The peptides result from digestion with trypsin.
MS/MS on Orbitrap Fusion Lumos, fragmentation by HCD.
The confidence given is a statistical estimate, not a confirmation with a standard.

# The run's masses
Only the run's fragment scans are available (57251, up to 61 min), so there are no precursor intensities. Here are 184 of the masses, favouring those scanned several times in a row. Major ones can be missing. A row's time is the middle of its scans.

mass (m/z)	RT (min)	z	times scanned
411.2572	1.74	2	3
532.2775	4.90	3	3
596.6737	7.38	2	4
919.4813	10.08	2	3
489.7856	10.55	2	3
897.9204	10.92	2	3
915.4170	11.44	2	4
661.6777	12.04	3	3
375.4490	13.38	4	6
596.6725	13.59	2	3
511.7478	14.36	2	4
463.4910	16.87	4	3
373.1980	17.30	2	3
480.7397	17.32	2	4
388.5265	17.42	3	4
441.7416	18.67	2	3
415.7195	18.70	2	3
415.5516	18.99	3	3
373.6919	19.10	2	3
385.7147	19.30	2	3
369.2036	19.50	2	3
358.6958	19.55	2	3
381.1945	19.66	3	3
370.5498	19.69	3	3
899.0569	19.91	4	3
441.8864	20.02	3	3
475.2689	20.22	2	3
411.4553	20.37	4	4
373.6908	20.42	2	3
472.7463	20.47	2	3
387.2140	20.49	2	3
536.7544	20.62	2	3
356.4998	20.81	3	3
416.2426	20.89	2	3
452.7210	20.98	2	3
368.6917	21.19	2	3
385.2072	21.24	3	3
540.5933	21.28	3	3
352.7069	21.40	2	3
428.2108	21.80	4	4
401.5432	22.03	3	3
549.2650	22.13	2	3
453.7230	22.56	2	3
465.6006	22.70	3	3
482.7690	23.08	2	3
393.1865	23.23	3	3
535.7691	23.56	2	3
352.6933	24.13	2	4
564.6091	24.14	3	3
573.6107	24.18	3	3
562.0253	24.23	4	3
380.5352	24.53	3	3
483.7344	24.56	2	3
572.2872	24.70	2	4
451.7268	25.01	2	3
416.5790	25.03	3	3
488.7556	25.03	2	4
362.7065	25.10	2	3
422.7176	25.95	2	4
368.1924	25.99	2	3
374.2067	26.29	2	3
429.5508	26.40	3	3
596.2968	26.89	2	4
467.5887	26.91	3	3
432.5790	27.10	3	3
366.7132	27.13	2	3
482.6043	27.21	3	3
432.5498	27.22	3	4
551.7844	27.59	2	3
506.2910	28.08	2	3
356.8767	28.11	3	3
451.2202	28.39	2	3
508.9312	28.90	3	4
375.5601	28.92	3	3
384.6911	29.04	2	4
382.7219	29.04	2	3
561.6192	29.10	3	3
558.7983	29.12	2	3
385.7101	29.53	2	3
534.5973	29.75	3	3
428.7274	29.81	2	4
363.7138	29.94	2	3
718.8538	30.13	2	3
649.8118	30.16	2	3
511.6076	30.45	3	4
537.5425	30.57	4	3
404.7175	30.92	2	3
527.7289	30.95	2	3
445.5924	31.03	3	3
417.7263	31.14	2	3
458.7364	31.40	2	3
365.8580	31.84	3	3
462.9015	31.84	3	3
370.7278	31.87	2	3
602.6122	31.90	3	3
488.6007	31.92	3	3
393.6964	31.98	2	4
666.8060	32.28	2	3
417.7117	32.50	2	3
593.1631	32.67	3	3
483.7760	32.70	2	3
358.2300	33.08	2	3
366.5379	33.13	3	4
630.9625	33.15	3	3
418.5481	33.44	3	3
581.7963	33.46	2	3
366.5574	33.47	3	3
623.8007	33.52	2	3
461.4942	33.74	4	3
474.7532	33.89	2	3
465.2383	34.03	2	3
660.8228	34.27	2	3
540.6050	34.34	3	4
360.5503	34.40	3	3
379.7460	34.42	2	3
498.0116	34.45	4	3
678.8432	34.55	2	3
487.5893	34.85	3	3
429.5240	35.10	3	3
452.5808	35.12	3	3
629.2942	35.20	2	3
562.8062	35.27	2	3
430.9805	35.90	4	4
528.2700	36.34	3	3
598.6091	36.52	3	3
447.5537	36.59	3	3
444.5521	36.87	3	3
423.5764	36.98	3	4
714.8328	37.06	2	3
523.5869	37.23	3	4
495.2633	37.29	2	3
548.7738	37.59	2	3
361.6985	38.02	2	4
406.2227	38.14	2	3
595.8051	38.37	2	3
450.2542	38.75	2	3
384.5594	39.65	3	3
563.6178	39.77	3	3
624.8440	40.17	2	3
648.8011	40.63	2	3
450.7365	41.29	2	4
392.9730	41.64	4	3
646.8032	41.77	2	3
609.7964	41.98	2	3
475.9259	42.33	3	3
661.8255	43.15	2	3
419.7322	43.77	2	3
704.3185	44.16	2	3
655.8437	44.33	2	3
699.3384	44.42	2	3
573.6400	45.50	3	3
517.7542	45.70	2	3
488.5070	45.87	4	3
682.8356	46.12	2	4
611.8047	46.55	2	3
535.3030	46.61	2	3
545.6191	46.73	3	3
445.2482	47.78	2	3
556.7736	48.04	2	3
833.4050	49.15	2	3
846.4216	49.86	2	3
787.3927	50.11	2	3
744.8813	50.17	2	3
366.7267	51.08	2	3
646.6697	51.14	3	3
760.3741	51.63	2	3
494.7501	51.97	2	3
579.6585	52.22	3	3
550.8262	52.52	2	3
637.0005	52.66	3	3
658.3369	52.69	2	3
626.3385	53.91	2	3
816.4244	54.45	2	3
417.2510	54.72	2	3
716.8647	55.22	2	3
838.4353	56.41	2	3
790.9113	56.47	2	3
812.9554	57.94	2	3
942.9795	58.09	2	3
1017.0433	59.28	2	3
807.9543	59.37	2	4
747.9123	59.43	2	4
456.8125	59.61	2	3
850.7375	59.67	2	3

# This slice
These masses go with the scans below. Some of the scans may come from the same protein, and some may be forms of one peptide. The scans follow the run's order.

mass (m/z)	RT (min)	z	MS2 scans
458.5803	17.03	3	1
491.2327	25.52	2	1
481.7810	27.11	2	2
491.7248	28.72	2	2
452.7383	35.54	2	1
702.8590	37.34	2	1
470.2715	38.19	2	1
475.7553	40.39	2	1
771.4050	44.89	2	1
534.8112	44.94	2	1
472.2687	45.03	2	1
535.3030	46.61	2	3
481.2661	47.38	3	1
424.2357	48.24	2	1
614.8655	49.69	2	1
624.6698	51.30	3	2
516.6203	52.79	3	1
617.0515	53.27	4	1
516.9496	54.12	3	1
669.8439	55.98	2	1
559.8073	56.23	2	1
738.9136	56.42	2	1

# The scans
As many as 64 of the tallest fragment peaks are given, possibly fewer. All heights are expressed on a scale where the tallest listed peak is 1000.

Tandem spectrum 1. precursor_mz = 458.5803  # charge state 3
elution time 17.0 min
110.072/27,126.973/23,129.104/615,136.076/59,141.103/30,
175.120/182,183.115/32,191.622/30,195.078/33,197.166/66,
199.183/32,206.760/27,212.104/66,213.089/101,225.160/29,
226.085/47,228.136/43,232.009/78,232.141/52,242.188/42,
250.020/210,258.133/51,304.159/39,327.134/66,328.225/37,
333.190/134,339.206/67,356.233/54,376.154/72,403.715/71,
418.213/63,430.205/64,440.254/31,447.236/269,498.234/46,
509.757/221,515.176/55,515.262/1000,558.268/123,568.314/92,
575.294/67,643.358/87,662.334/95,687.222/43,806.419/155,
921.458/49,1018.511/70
Suggested sequence: KINPDYKPNER
ID confidence: confident
Runners-up: none close
Peak labels: {"175.120": "y1+", "304.159": "y2+", "418.213": "y3+", "515.262": "y4+", "258.133": "y4++", "643.358": "y5+", "806.419": "y6+", "403.715": "y6++", "921.458": "y7+", "1018.511": "y8+", "509.757": "y8++", "242.188": "b2+", "356.233": "b3+", "568.314": "b5+", "498.234": "y4-NH3+", "558.268": "y9-NH3++", "225.160": "b2-NH3+", "339.206": "b3-NH3+", "212.104": "internal NP", "213.089": "internal PD", "228.136": "internal IN", "327.134": "internal NPD", "376.154": "internal PDY", "136.076": "immonium Y"}

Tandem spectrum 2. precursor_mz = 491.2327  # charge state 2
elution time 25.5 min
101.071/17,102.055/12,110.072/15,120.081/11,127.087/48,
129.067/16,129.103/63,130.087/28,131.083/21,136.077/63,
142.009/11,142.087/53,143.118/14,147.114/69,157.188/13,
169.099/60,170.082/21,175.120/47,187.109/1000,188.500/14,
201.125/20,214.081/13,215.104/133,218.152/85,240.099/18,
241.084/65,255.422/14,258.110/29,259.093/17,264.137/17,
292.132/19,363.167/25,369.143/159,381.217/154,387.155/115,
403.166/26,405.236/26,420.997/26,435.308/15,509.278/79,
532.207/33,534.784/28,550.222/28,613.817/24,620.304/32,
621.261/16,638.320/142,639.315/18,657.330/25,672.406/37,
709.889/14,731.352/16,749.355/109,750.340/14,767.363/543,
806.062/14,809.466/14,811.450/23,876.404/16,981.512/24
Suggested sequence: DVEEQYAK
ID confidence: confident
Runners-up: none close
Peak labels: {"147.114": "y1+", "218.152": "y2+", "381.217": "y3+", "509.278": "y4+", "638.320": "y5+", "767.363": "y6+", "215.104": "b2+", "129.103": "y1-H2O+", "130.087": "y1-NH3+", "201.125": "y2-NH3+", "620.304": "y5-H2O+", "749.355": "y6-H2O+", "750.340": "y6-NH3+", "187.109": "a2+", "240.099": "internal EQ-H2O", "241.084": "internal EE-H2O", "258.110": "internal EQ", "259.093": "internal EE", "264.137": "internal QY-CO", "292.132": "internal QY", "363.167": "internal QYA", "369.143": "internal EEQ-H2O", "387.155": "internal EEQ", "550.222": "internal EEQY", "101.071": "immonium Q", "102.055": "immonium E", "136.077": "immonium Y"}

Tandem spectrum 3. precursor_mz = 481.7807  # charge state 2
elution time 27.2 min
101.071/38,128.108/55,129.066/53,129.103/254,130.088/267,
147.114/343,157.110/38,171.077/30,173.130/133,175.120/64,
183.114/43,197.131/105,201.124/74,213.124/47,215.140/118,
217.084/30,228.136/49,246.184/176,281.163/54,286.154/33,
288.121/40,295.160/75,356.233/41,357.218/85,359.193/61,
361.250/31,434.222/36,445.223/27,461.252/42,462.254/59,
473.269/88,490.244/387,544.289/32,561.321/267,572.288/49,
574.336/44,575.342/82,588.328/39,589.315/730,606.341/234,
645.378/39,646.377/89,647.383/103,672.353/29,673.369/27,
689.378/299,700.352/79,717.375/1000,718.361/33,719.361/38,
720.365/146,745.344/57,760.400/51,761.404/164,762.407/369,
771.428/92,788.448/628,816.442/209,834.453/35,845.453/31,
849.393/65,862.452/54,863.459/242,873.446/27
Suggested sequence: REFGVQVK
ID confidence: confident
Runners-up: none close
Peak labels: {"147.114": "y1+", "246.184": "y2+", "286.154": "b2+", "490.244": "b4+", "589.315": "b5+", "295.160": "b5++", "717.375": "b6+", "359.193": "b6++", "816.442": "b7+", "129.103": "y1-H2O+", "130.088": "y1-NH3+", "356.233": "y3-H2O+", "357.218": "y3-NH3+", "572.288": "b5-NH3+", "700.352": "b6-NH3+", "462.254": "a4+", "561.321": "a5+", "689.378": "a6+", "788.448": "a7+", "473.269": "precursor-NH3++", "228.136": "internal VQ", "101.071": "immonium Q"}
Apparently also in the isolation window: VTDALNATR, charge 2, m/z 480.76; its peaks: y1+ 175.120, b2+ 201.124, y4+ 461.252, y5+ 574.336, y6+ 645.378, y7+ 760.400

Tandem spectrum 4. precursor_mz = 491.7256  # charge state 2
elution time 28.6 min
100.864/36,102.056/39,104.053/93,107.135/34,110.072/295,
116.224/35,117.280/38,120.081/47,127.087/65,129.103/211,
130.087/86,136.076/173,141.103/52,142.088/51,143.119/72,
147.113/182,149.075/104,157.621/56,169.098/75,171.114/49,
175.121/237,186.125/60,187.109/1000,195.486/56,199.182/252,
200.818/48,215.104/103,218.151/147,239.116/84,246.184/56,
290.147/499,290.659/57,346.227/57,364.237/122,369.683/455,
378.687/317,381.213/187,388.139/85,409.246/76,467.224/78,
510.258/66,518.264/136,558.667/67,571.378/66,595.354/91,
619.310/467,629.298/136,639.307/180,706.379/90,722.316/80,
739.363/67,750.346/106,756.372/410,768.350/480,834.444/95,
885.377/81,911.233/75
Compared with scan 2, this peptide measures about 0.99 Da heavier. The peaks in common include that scan's b2+, y1+, y2+ and y3+. Shifted by that mass: scan 2's y4+ to 510.258, y5+ to 639.307, y6+ to 768.350.
Suggested sequence: DVEEQ[Deamidated]YAK
ID confidence: confident
Runners-up: none close
Peak labels: {"147.113": "y1+", "218.151": "y2+", "381.213": "y3+", "510.258": "y4+", "639.307": "y5+", "768.350": "y6+", "215.104": "b2+", "129.103": "y1-H2O+", "130.087": "y1-NH3+", "750.346": "y6-H2O+", "187.109": "a2+", "388.139": "internal EEQ[Deamidated]", "102.056": "immonium E", "136.076": "immonium Y"}

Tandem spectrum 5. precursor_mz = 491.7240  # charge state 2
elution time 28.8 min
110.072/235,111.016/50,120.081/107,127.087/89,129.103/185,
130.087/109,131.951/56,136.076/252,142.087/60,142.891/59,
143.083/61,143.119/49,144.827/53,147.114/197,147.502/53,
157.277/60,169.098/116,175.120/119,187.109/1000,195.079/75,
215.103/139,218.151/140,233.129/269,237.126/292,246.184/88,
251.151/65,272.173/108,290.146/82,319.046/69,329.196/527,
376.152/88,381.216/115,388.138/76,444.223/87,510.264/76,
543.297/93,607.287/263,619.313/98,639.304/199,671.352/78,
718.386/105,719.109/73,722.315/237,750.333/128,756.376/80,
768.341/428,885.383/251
The same precursor as scan 4 and at about the same time. Recurring here: that scan's b2+, y1+, y2+, y3+, y4+, y5+ and y6+.
Suggested sequence: DVEEQ[Deamidated]YAK
ID confidence: confident
Runners-up: none close
Peak labels: {"147.114": "y1+", "218.151": "y2+", "381.216": "y3+", "510.264": "y4+", "639.304": "y5+", "768.341": "y6+", "215.103": "b2+", "129.103": "y1-H2O+", "130.087": "y1-NH3+", "750.333": "y6-H2O+", "187.109": "a2+", "388.138": "internal EEQ[Deamidated]", "136.076": "immonium Y"}

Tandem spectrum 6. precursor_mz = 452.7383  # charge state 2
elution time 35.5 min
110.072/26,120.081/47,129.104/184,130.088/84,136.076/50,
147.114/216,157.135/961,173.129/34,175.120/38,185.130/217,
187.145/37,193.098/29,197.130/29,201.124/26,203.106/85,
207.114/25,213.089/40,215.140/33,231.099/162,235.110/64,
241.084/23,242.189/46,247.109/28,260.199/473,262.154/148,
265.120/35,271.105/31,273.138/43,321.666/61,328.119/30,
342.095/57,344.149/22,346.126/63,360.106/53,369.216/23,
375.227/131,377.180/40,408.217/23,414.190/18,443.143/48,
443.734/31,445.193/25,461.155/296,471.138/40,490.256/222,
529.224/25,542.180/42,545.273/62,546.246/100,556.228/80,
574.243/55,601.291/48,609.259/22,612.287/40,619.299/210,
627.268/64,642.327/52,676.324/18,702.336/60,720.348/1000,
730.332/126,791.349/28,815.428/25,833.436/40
Suggested sequence: ALTEDDLK
ID confidence: confident
Runners-up: none close
Peak labels: {"147.114": "y1+", "260.199": "y2+", "375.227": "y3+", "490.256": "y4+", "619.299": "y5+", "720.348": "y6+", "833.436": "y7+", "185.130": "b2+", "129.104": "y1-H2O+", "130.088": "y1-NH3+", "242.189": "y2-H2O+", "601.291": "y5-H2O+", "702.336": "y6-H2O+", "815.428": "y7-H2O+", "408.217": "y7-H2O++", "627.268": "b6-H2O+", "157.135": "a2+", "443.734": "precursor-H2O++", "187.145": "internal LT-CO", "197.130": "internal LT-H2O", "203.106": "internal TE-CO", "213.089": "internal TE-H2O", "215.140": "internal LT", "231.099": "internal TE", "328.119": "internal TED-H2O", "342.095": "internal EDD-H2O", "344.149": "internal DDL", "346.126": "internal TED", "360.106": "internal EDD", "461.155": "internal TEDD"}

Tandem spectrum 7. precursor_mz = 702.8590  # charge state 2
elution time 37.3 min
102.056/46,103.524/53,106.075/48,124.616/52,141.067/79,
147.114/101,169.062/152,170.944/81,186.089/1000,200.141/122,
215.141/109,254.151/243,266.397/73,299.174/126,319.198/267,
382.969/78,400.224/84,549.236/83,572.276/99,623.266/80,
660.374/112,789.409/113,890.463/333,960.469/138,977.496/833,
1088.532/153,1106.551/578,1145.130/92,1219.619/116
Suggested sequence: ANIESTENNITAK
ID confidence: confident
Runners-up: none close
Peak labels: {"147.114": "y1+", "319.198": "y3+", "660.374": "y6+", "789.409": "y7+", "890.463": "y8+", "977.496": "y9+", "1106.551": "y10+", "1219.619": "y11+", "186.089": "b2+", "299.174": "b3+", "200.141": "y2-H2O+", "960.469": "y9-NH3+", "1088.532": "y10-H2O+", "169.062": "b2-NH3+", "215.141": "internal IT", "400.224": "internal NITA", "102.056": "immonium E"}

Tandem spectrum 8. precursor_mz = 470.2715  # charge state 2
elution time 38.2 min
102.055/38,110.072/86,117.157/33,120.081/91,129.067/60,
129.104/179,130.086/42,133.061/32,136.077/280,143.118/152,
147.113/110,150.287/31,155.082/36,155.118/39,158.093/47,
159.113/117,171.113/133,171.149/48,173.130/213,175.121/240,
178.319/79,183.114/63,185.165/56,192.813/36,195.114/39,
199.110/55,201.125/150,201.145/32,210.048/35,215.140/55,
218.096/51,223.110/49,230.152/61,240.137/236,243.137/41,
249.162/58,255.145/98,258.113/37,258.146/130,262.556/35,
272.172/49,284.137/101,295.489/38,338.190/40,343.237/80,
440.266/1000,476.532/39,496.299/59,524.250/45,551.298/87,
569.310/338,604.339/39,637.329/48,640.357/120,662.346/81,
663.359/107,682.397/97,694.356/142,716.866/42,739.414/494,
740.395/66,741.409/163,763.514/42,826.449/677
Suggested sequence: LSGIEPAPR
ID confidence: confident
Runners-up: none close
Peak labels: {"175.121": "y1+", "272.172": "y2+", "440.266": "y4+", "569.310": "y5+", "682.397": "y6+", "739.414": "y7+", "826.449": "y8+", "201.125": "b2+", "258.146": "b3+", "158.093": "y1-NH3+", "255.145": "y2-NH3+", "551.298": "y5-H2O+", "183.114": "b2-H2O+", "240.137": "b3-H2O+", "173.130": "a2+", "230.152": "a3+", "143.118": "internal GI-CO", "171.113": "internal GI", "215.140": "internal IE-CO", "243.137": "internal IE", "102.055": "immonium E"}

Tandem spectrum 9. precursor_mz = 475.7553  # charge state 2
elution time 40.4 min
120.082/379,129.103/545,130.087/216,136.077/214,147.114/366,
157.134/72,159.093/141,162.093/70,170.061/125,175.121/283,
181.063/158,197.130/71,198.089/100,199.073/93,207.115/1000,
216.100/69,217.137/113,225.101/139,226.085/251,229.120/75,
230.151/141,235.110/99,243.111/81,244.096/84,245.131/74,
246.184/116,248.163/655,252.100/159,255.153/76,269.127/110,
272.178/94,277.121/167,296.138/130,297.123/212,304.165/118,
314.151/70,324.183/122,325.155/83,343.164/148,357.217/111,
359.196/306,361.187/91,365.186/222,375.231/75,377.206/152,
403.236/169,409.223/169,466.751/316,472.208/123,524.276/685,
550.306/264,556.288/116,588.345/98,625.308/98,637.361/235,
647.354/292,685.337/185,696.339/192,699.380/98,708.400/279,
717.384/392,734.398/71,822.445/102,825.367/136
Suggested sequence: QNALFETK
ID confidence: confident
Runners-up: none close
Peak labels: {"147.114": "y1+", "248.163": "y2+", "377.206": "y3+", "524.276": "y4+", "637.361": "y5+", "708.400": "y6+", "822.445": "y7+", "243.111": "b2+", "314.151": "b3+", "129.103": "y1-H2O+", "130.087": "y1-NH3+", "230.151": "y2-H2O+", "359.196": "y3-H2O+", "225.101": "b2-H2O+", "226.085": "b2-NH3+", "296.138": "b3-H2O+", "297.123": "b3-NH3+", "409.223": "b4-H2O+", "556.288": "b5-H2O+", "685.337": "b6-H2O+", "466.751": "precursor-H2O++", "277.121": "internal FE", "120.082": "immonium F"}

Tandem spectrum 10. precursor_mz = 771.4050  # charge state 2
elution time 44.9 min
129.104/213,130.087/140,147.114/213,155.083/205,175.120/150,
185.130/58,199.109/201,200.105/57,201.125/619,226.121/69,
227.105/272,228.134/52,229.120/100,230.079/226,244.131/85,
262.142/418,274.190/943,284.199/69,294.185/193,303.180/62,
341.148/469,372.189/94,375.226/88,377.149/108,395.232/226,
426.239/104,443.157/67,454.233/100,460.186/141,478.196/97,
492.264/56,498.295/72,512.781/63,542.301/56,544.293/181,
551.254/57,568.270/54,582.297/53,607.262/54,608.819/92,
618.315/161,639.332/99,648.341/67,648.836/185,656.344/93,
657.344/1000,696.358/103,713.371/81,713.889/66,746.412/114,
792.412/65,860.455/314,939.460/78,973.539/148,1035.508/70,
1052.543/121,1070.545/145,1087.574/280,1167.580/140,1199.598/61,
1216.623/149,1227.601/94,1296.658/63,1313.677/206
Suggested sequence: DLPENINKNEIDK
ID confidence: confident
Runners-up: none close
Peak labels: {"147.114": "y1+", "262.142": "y2+", "375.226": "y3+", "618.315": "y5+", "746.412": "y6+", "860.455": "y7+", "973.539": "y8+", "1087.574": "y9+", "544.293": "y9++", "1216.623": "y10+", "608.819": "y10++", "1313.677": "y11+", "657.344": "y11++", "713.889": "y12++", "229.120": "b2+", "1167.580": "b10+", "129.104": "y1-H2O+", "130.087": "y1-NH3+", "244.131": "y2-H2O+", "1199.598": "y10-NH3+", "1296.658": "y11-NH3+", "648.341": "y11-H2O++", "648.836": "y11-NH3++", "551.254": "b5-H2O+", "454.233": "b8-NH3++", "201.125": "a2+", "199.109": "internal PE-CO", "227.105": "internal PE", "228.134": "internal NI", "341.148": "internal PEN", "372.189": "internal KNE"}

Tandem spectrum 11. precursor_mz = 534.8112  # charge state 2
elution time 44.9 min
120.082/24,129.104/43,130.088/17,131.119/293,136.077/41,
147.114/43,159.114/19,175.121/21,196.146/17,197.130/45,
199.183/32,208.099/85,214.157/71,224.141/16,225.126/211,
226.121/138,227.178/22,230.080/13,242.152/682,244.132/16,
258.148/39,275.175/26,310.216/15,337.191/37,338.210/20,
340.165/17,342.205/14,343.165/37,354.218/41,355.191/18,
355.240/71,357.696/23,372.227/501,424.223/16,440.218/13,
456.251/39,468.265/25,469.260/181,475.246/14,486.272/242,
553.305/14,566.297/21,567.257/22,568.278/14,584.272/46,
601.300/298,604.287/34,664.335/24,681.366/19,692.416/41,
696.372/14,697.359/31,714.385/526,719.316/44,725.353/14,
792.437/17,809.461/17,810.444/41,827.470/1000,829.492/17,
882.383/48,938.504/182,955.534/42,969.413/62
Suggested sequence: LQIIDNPQK
ID confidence: confident
Runners-up: none close
Peak labels: {"147.114": "y1+", "275.175": "y2+", "372.227": "y3+", "486.272": "y4+", "601.300": "y5+", "714.385": "y6+", "357.696": "y6++", "827.470": "y7+", "955.534": "y8+", "242.152": "b2+", "355.240": "b3+", "129.104": "y1-H2O+", "130.088": "y1-NH3+", "258.148": "y2-NH3+", "354.218": "y3-H2O+", "584.272": "y5-NH3+", "696.372": "y6-H2O+", "697.359": "y6-NH3+", "809.461": "y7-H2O+", "810.444": "y7-NH3+", "938.504": "y8-NH3+", "469.260": "y8-H2O++", "224.141": "b2-H2O+", "225.126": "b2-NH3+", "338.210": "b3-NH3+", "214.157": "a2+", "199.183": "internal II-CO", "226.121": "internal PQ", "227.178": "internal II", "230.080": "internal DN", "340.165": "internal NPQ", "342.205": "internal IID", "343.165": "internal IDN", "440.218": "internal IDNP", "456.251": "internal IIDN"}
Apparently also in the isolation window: VSYDEWNR, charge 2, m/z 534.75; its peaks: y1+ 175.121, y3+ 475.246, y4+ 604.287, y5+ 719.316, y6+ 882.383, y7+ 969.413

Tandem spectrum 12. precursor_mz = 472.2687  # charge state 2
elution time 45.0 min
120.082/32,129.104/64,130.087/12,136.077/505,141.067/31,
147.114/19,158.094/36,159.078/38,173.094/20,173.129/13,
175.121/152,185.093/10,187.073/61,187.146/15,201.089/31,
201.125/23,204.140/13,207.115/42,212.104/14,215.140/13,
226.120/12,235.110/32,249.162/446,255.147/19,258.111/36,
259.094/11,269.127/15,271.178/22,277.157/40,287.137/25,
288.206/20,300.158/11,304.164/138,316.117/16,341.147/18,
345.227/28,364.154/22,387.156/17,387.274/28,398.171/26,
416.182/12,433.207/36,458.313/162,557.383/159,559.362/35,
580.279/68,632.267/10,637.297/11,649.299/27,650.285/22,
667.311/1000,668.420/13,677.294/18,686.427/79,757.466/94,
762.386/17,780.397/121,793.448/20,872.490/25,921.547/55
Suggested sequence: ADAEVAVLR
ID confidence: confident
Runners-up: none close
Peak labels: {"175.121": "y1+", "288.206": "y2+", "387.274": "y3+", "458.313": "y4+", "557.383": "y5+", "686.427": "y6+", "757.466": "y7+", "872.490": "y8+", "187.073": "b2+", "258.111": "b3+", "387.156": "b4+", "158.094": "y1-NH3+", "271.178": "y2-NH3+", "668.420": "y6-H2O+", "159.078": "a2+", "300.158": "internal AEV", "316.117": "internal DAE"}
Apparently also in the isolation window: YISFEER, charge 2, m/z 472.23; its peaks: b2+ 277.157, y2+ 304.164, y3+ 433.207, y4+ 580.279, y5+ 667.311, y6+ 780.397

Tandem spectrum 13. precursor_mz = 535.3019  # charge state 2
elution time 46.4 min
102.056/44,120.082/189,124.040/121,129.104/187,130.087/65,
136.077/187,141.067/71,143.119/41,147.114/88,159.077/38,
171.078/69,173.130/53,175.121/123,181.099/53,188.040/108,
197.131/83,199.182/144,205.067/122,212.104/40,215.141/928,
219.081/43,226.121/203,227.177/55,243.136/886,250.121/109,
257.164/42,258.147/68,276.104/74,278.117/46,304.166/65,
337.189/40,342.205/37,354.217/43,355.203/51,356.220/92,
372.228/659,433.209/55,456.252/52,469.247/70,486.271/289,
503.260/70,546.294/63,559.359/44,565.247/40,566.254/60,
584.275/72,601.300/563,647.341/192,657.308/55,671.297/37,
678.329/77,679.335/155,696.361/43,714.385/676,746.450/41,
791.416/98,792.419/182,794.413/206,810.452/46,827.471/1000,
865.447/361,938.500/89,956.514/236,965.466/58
Compared with scan 11, the neutral mass is about 0.98 Da heavier. Shared peaks include scan 11's y1+, y3+, y4+, y5+, y6+ and y7+. Shifted by that mass: that scan's b2+ to 243.136, b3+ to 356.220, y8+ to 956.514.
Suggested sequence: LQ[Deamidated]IIDNPQK
ID confidence: confident
Runners-up: none close
Peak labels: {"147.114": "y1+", "372.228": "y3+", "486.271": "y4+", "601.300": "y5+", "714.385": "y6+", "827.471": "y7+", "956.514": "y8+", "243.136": "b2+", "356.220": "b3+", "129.104": "y1-H2O+", "130.087": "y1-NH3+", "257.164": "y2-H2O+", "258.147": "y2-NH3+", "354.217": "y3-H2O+", "355.203": "y3-NH3+", "469.247": "y4-NH3+", "584.275": "y5-NH3+", "938.500": "y8-H2O+", "215.141": "a2+", "199.182": "internal II-CO", "212.104": "internal NP", "226.121": "internal PQ", "227.177": "internal II", "342.205": "internal IID", "456.252": "internal IIDN"}

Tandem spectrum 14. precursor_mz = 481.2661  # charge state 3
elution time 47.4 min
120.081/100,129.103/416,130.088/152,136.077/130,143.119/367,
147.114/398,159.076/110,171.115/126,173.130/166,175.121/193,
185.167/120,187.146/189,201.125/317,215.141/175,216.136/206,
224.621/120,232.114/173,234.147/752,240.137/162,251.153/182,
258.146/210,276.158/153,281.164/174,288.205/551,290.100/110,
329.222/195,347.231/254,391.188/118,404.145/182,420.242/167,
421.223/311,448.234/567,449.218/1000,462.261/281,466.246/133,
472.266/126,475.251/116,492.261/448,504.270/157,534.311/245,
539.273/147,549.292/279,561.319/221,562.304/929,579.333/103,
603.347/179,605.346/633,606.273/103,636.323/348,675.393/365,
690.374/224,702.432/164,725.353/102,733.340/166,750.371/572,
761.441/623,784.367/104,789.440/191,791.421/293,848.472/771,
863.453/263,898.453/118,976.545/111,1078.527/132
Suggested sequence: QSIHLLNSSDISK
ID confidence: confident
Runners-up: none close
Peak labels: {"147.114": "y1+", "234.147": "y2+", "347.231": "y3+", "462.261": "y4+", "549.292": "y5+", "636.323": "y6+", "750.371": "y7+", "863.453": "y8+", "976.545": "y9+", "466.246": "b4+", "579.333": "b5+", "129.103": "y1-H2O+", "130.088": "y1-NH3+", "216.136": "y2-H2O+", "329.222": "y3-H2O+", "733.340": "y7-NH3+", "448.234": "b4-H2O+", "449.218": "b4-NH3+", "224.621": "b4-H2O++", "561.319": "b5-H2O+", "562.304": "b5-NH3+", "281.164": "b5-H2O++", "675.393": "b6-NH3+", "789.440": "b7-NH3+", "1078.527": "b10-NH3+", "539.273": "b10-H2O++", "251.153": "internal IH", "290.100": "internal SSD", "404.145": "internal NSSD"}
Apparently also in the isolation window: ISGVIGPYR, charge 2, m/z 481.28; its peaks: y1+ 175.121, b2+ 201.125, b3+ 258.146, y4+ 492.261, y5+ 605.346, y7+ 761.441, y8+ 848.472

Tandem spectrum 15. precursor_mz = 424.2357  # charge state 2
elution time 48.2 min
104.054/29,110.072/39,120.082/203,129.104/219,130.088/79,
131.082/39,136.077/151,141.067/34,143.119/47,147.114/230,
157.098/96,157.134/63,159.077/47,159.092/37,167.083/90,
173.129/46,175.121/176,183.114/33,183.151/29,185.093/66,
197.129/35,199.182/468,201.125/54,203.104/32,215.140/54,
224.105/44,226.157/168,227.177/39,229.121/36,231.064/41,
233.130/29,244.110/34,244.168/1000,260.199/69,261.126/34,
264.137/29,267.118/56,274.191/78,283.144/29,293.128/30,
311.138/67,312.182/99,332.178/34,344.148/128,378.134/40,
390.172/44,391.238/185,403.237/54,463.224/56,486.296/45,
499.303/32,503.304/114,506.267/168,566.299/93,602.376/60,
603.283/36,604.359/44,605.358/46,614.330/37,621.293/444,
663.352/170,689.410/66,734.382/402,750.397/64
Suggested sequence: IIDDFPK
ID confidence: confident
Runners-up: none close
Peak labels: {"147.114": "y1+", "244.168": "y2+", "391.238": "y3+", "506.267": "y4+", "621.293": "y5+", "734.382": "y6+", "227.177": "b2+", "129.104": "y1-H2O+", "130.088": "y1-NH3+", "226.157": "y2-H2O+", "603.283": "y5-H2O+", "199.182": "a2+", "201.125": "internal ID-CO", "229.121": "internal ID", "231.064": "internal DD", "344.148": "internal IDD", "378.134": "internal DDF", "120.082": "immonium F"}

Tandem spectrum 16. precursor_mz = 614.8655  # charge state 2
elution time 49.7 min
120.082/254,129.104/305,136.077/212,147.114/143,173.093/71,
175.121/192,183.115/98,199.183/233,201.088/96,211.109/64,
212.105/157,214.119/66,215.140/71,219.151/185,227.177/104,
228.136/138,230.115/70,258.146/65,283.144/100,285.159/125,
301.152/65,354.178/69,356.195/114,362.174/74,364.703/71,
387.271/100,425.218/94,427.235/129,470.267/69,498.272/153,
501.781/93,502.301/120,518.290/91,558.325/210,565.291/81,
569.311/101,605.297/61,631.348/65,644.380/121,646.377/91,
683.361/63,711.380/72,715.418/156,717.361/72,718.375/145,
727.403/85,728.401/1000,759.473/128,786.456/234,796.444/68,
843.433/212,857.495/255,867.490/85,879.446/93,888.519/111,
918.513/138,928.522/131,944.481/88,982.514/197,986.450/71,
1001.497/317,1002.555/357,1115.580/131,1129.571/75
Suggested sequence: ILNELKEIEK
ID confidence: confident
Runners-up: none close
Peak labels: {"147.114": "y1+", "518.290": "y4+", "646.377": "y5+", "759.473": "y6+", "888.519": "y7+", "1002.555": "y8+", "501.781": "y8++", "558.325": "y9++", "227.177": "b2+", "470.267": "b4+", "129.104": "y1-H2O+", "258.146": "y2-H2O+", "199.183": "a2+"}

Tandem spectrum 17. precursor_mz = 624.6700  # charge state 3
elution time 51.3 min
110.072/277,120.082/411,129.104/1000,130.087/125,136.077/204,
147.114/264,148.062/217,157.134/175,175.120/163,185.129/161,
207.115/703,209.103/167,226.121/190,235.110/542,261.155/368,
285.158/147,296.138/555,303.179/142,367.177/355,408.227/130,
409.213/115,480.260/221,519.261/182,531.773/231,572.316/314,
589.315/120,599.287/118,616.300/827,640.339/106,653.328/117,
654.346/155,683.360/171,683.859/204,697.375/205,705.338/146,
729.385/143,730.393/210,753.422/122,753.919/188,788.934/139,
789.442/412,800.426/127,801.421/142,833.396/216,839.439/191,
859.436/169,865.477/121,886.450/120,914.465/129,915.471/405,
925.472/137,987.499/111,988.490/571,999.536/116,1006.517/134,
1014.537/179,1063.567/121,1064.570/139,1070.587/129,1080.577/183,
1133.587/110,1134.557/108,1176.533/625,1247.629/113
Suggested sequence: TGHAIIFERPNEVFNK
ID confidence: probable
Runners-up: none close
Peak labels: {"147.114": "y1+", "261.155": "y2+", "408.227": "y3+", "753.422": "y12++", "788.934": "y13++", "296.138": "b3+", "367.177": "b4+", "480.260": "b5+", "683.360": "b12++", "129.104": "y1-H2O+", "130.087": "y1-NH3+", "110.072": "immonium H", "120.082": "immonium F", "683.859": "b12++ isotope", "753.919": "y12++ isotope"}

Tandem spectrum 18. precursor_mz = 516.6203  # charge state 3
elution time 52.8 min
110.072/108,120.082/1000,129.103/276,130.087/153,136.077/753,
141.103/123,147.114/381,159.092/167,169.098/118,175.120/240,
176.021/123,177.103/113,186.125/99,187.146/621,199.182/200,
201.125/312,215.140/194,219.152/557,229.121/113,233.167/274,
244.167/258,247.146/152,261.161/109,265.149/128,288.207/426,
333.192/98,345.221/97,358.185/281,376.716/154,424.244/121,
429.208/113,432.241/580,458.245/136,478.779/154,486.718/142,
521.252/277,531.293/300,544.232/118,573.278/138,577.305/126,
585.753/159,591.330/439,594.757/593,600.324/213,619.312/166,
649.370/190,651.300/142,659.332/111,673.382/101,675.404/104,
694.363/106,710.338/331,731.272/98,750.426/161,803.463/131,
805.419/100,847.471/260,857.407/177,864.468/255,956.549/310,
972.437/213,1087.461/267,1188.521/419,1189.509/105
Suggested sequence: RFQPATPTFLNAGK
ID confidence: confident
Runners-up: none close
Peak labels: {"147.114": "y1+", "649.370": "y6+", "750.426": "y7+", "847.471": "y8+", "424.244": "y8++", "432.241": "b3+", "265.149": "b4++", "600.324": "b5+", "129.103": "y1-H2O+", "130.087": "y1-NH3+", "186.125": "y2-H2O+", "120.082": "immonium F"}

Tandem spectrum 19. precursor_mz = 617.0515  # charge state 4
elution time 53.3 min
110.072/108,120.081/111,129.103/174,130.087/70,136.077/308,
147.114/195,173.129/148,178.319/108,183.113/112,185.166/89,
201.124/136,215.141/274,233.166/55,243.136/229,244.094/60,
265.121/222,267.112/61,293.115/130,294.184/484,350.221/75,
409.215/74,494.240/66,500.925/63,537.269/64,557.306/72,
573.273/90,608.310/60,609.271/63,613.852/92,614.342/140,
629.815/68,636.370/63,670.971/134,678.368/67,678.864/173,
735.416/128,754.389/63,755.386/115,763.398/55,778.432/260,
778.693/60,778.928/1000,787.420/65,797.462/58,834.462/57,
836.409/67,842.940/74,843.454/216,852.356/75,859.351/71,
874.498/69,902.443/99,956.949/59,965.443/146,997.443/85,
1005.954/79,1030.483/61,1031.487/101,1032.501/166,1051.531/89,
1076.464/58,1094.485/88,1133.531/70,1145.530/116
Suggested sequence: IEVIHEENNELNEN[Deamidated]HLQDFK
ID confidence: probable
Runners-up: none close
Peak labels: {"147.114": "y1+", "294.184": "y2+", "409.215": "y3+", "537.269": "y4+", "787.420": "y6+", "902.443": "y7+", "1031.487": "y8+", "1145.530": "y9+", "573.273": "y9++", "629.815": "y10++", "1005.954": "y16++", "670.971": "y16+++", "243.136": "b2+", "129.103": "y1-H2O+", "130.087": "y1-NH3+", "997.443": "y16-NH3++", "215.141": "a2+", "350.221": "internal VIH", "494.240": "internal N[Deamidated]HLQ", "110.072": "immonium H", "120.081": "immonium F"}

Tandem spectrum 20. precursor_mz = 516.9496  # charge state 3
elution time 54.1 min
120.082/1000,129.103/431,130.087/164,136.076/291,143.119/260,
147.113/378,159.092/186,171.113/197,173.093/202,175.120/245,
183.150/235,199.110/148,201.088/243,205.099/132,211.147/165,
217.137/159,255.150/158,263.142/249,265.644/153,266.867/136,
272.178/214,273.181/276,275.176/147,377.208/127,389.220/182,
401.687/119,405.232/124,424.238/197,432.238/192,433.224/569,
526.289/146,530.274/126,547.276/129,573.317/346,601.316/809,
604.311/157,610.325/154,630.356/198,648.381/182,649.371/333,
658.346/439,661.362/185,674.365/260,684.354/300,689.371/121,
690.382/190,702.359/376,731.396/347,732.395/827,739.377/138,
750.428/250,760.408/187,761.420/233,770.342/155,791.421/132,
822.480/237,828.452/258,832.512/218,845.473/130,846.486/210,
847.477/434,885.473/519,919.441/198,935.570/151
Relative to scan 18, this peptide measures about 0.99 Da heavier. The peaks in common include scan 18's y1+, y6+, y7+, y8+ and y8++. Moved by the same mass, divided by the ion's charge: scan 18's b3+ to 433.224, b4++ to 265.644, b5+ to 601.316.
Suggested sequence: RFQ[Deamidated]PATPTFLNAGK
ID confidence: confident
Runners-up: none close
Peak labels: {"147.113": "y1+", "275.176": "y3+", "389.220": "y4+", "649.371": "y6+", "750.428": "y7+", "847.477": "y8+", "424.238": "y8++", "433.224": "b3+", "530.274": "b4+", "265.644": "b4++", "601.316": "b5+", "702.359": "b6+", "129.103": "y1-H2O+", "130.087": "y1-NH3+", "732.395": "y7-H2O+", "684.354": "b6-H2O+", "405.232": "a3+", "573.317": "a5+", "674.365": "a6+", "120.082": "immonium F"}

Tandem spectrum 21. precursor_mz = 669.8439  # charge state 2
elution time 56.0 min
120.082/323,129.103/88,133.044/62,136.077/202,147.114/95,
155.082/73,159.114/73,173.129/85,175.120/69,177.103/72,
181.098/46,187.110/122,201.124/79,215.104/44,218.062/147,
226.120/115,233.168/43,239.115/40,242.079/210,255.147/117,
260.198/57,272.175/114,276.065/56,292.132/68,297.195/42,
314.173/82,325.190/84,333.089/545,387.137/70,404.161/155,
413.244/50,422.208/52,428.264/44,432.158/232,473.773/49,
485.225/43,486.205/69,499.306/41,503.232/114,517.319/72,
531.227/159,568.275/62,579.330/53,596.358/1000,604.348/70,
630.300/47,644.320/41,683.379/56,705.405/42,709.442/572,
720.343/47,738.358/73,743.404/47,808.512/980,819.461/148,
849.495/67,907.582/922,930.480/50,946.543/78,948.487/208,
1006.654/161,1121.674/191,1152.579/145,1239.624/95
Suggested sequence: VSGFENTSWALK
ID confidence: confident
Runners-up: none close
Peak labels: {"147.114": "y1+", "260.198": "y2+", "517.319": "y4+", "604.348": "y5+", "705.405": "y6+", "948.487": "y8+", "1152.579": "y10+", "1239.624": "y11+", "187.110": "b2+", "129.103": "y1-H2O+", "499.306": "y4-H2O+", "930.480": "y8-H2O+", "568.275": "y10-NH3++", "226.120": "b3-H2O+", "159.114": "a2+", "120.082": "immonium F"}

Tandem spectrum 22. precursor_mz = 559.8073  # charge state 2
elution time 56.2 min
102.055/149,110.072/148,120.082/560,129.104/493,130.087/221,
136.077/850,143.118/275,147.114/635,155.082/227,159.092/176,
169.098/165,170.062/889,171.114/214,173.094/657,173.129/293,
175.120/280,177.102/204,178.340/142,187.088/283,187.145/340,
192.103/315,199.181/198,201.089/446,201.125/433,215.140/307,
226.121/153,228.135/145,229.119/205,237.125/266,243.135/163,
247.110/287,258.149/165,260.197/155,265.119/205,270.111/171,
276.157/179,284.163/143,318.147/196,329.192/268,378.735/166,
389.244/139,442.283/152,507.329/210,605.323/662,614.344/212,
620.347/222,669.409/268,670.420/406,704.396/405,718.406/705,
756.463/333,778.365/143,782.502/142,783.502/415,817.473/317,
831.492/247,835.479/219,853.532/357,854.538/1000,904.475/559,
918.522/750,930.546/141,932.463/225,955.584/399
Suggested sequence: AESLISQ[Deamidated]LEK
ID confidence: confident
Runners-up: none close
Peak labels: {"147.114": "y1+", "276.157": "y2+", "389.244": "y3+", "605.323": "y5+", "718.406": "y6+", "831.492": "y7+", "918.522": "y8+", "201.089": "b2+", "129.104": "y1-H2O+", "130.087": "y1-NH3+", "258.149": "y2-H2O+", "270.111": "b3-H2O+", "173.094": "a2+", "102.055": "immonium E"}

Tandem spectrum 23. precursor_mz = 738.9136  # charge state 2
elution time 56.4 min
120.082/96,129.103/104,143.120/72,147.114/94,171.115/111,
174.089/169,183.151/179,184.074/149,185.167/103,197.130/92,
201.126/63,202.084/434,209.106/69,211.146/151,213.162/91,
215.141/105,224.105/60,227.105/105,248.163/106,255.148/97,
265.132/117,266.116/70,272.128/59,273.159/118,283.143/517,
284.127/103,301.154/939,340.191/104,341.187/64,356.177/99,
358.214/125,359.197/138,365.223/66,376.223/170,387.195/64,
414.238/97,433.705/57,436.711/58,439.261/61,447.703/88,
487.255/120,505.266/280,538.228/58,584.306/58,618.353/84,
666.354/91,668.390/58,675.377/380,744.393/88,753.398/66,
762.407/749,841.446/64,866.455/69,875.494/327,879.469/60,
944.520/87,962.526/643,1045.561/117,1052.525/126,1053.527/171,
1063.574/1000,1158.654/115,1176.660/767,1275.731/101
Suggested sequence: NSVLTSLSGLEQTK
ID confidence: probable
Runners-up: none close
Peak labels: {"147.114": "y1+", "248.163": "y2+", "376.223": "y3+", "505.266": "y4+", "618.353": "y5+", "675.377": "y6+", "762.407": "y7+", "875.494": "y8+", "962.526": "y9+", "1063.574": "y10+", "1176.660": "y11+", "1275.731": "y12+", "202.084": "b2+", "301.154": "b3+", "414.238": "b4+", "129.103": "y1-H2O+", "358.214": "y3-H2O+", "359.197": "y3-NH3+", "487.255": "y4-H2O+", "744.393": "y7-H2O+", "944.520": "y9-H2O+", "1045.561": "y10-H2O+", "1158.654": "y11-H2O+", "184.074": "b2-H2O+", "283.143": "b3-H2O+", "284.127": "b3-NH3+", "584.306": "b6-H2O+", "841.446": "b9-H2O+", "174.089": "a2+", "273.159": "a3+", "143.120": "internal GL-CO", "171.115": "internal GL", "185.167": "internal VL-CO", "197.130": "internal LT-H2O", "201.126": "internal SL", "213.162": "internal VL", "215.141": "internal LT", "387.195": "internal SGLE"}

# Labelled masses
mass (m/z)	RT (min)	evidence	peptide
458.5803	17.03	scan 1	KINPDYKPNER
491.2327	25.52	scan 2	DVEEQYAK
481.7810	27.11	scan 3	REFGVQVK
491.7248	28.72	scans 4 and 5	DVEEQ[Deamidated]YAK
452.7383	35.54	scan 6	ALTEDDLK
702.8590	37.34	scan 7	ANIESTENNITAK
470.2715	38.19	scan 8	LSGIEPAPR
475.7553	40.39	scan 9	QNALFETK
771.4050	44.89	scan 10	DLPENINKNEIDK
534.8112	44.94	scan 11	LQIIDNPQK
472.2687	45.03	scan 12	ADAEVAVLR
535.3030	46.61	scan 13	LQ[Deamidated]IIDNPQK
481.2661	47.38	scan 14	QSIHLLNSSDISK
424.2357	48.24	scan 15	IIDDFPK
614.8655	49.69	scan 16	ILNELKEIEK
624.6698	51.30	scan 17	TGHAIIFERPNEVFNK
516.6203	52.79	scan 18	RFQPATPTFLNAGK
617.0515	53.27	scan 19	IEVIHEENNELNEN[Deamidated]HLQDFK
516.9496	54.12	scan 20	RFQ[Deamidated]PATPTFLNAGK
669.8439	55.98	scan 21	VSGFENTSWALK
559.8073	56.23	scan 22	AESLISQ[Deamidated]LEK
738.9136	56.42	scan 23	NSVLTSLSGLEQTK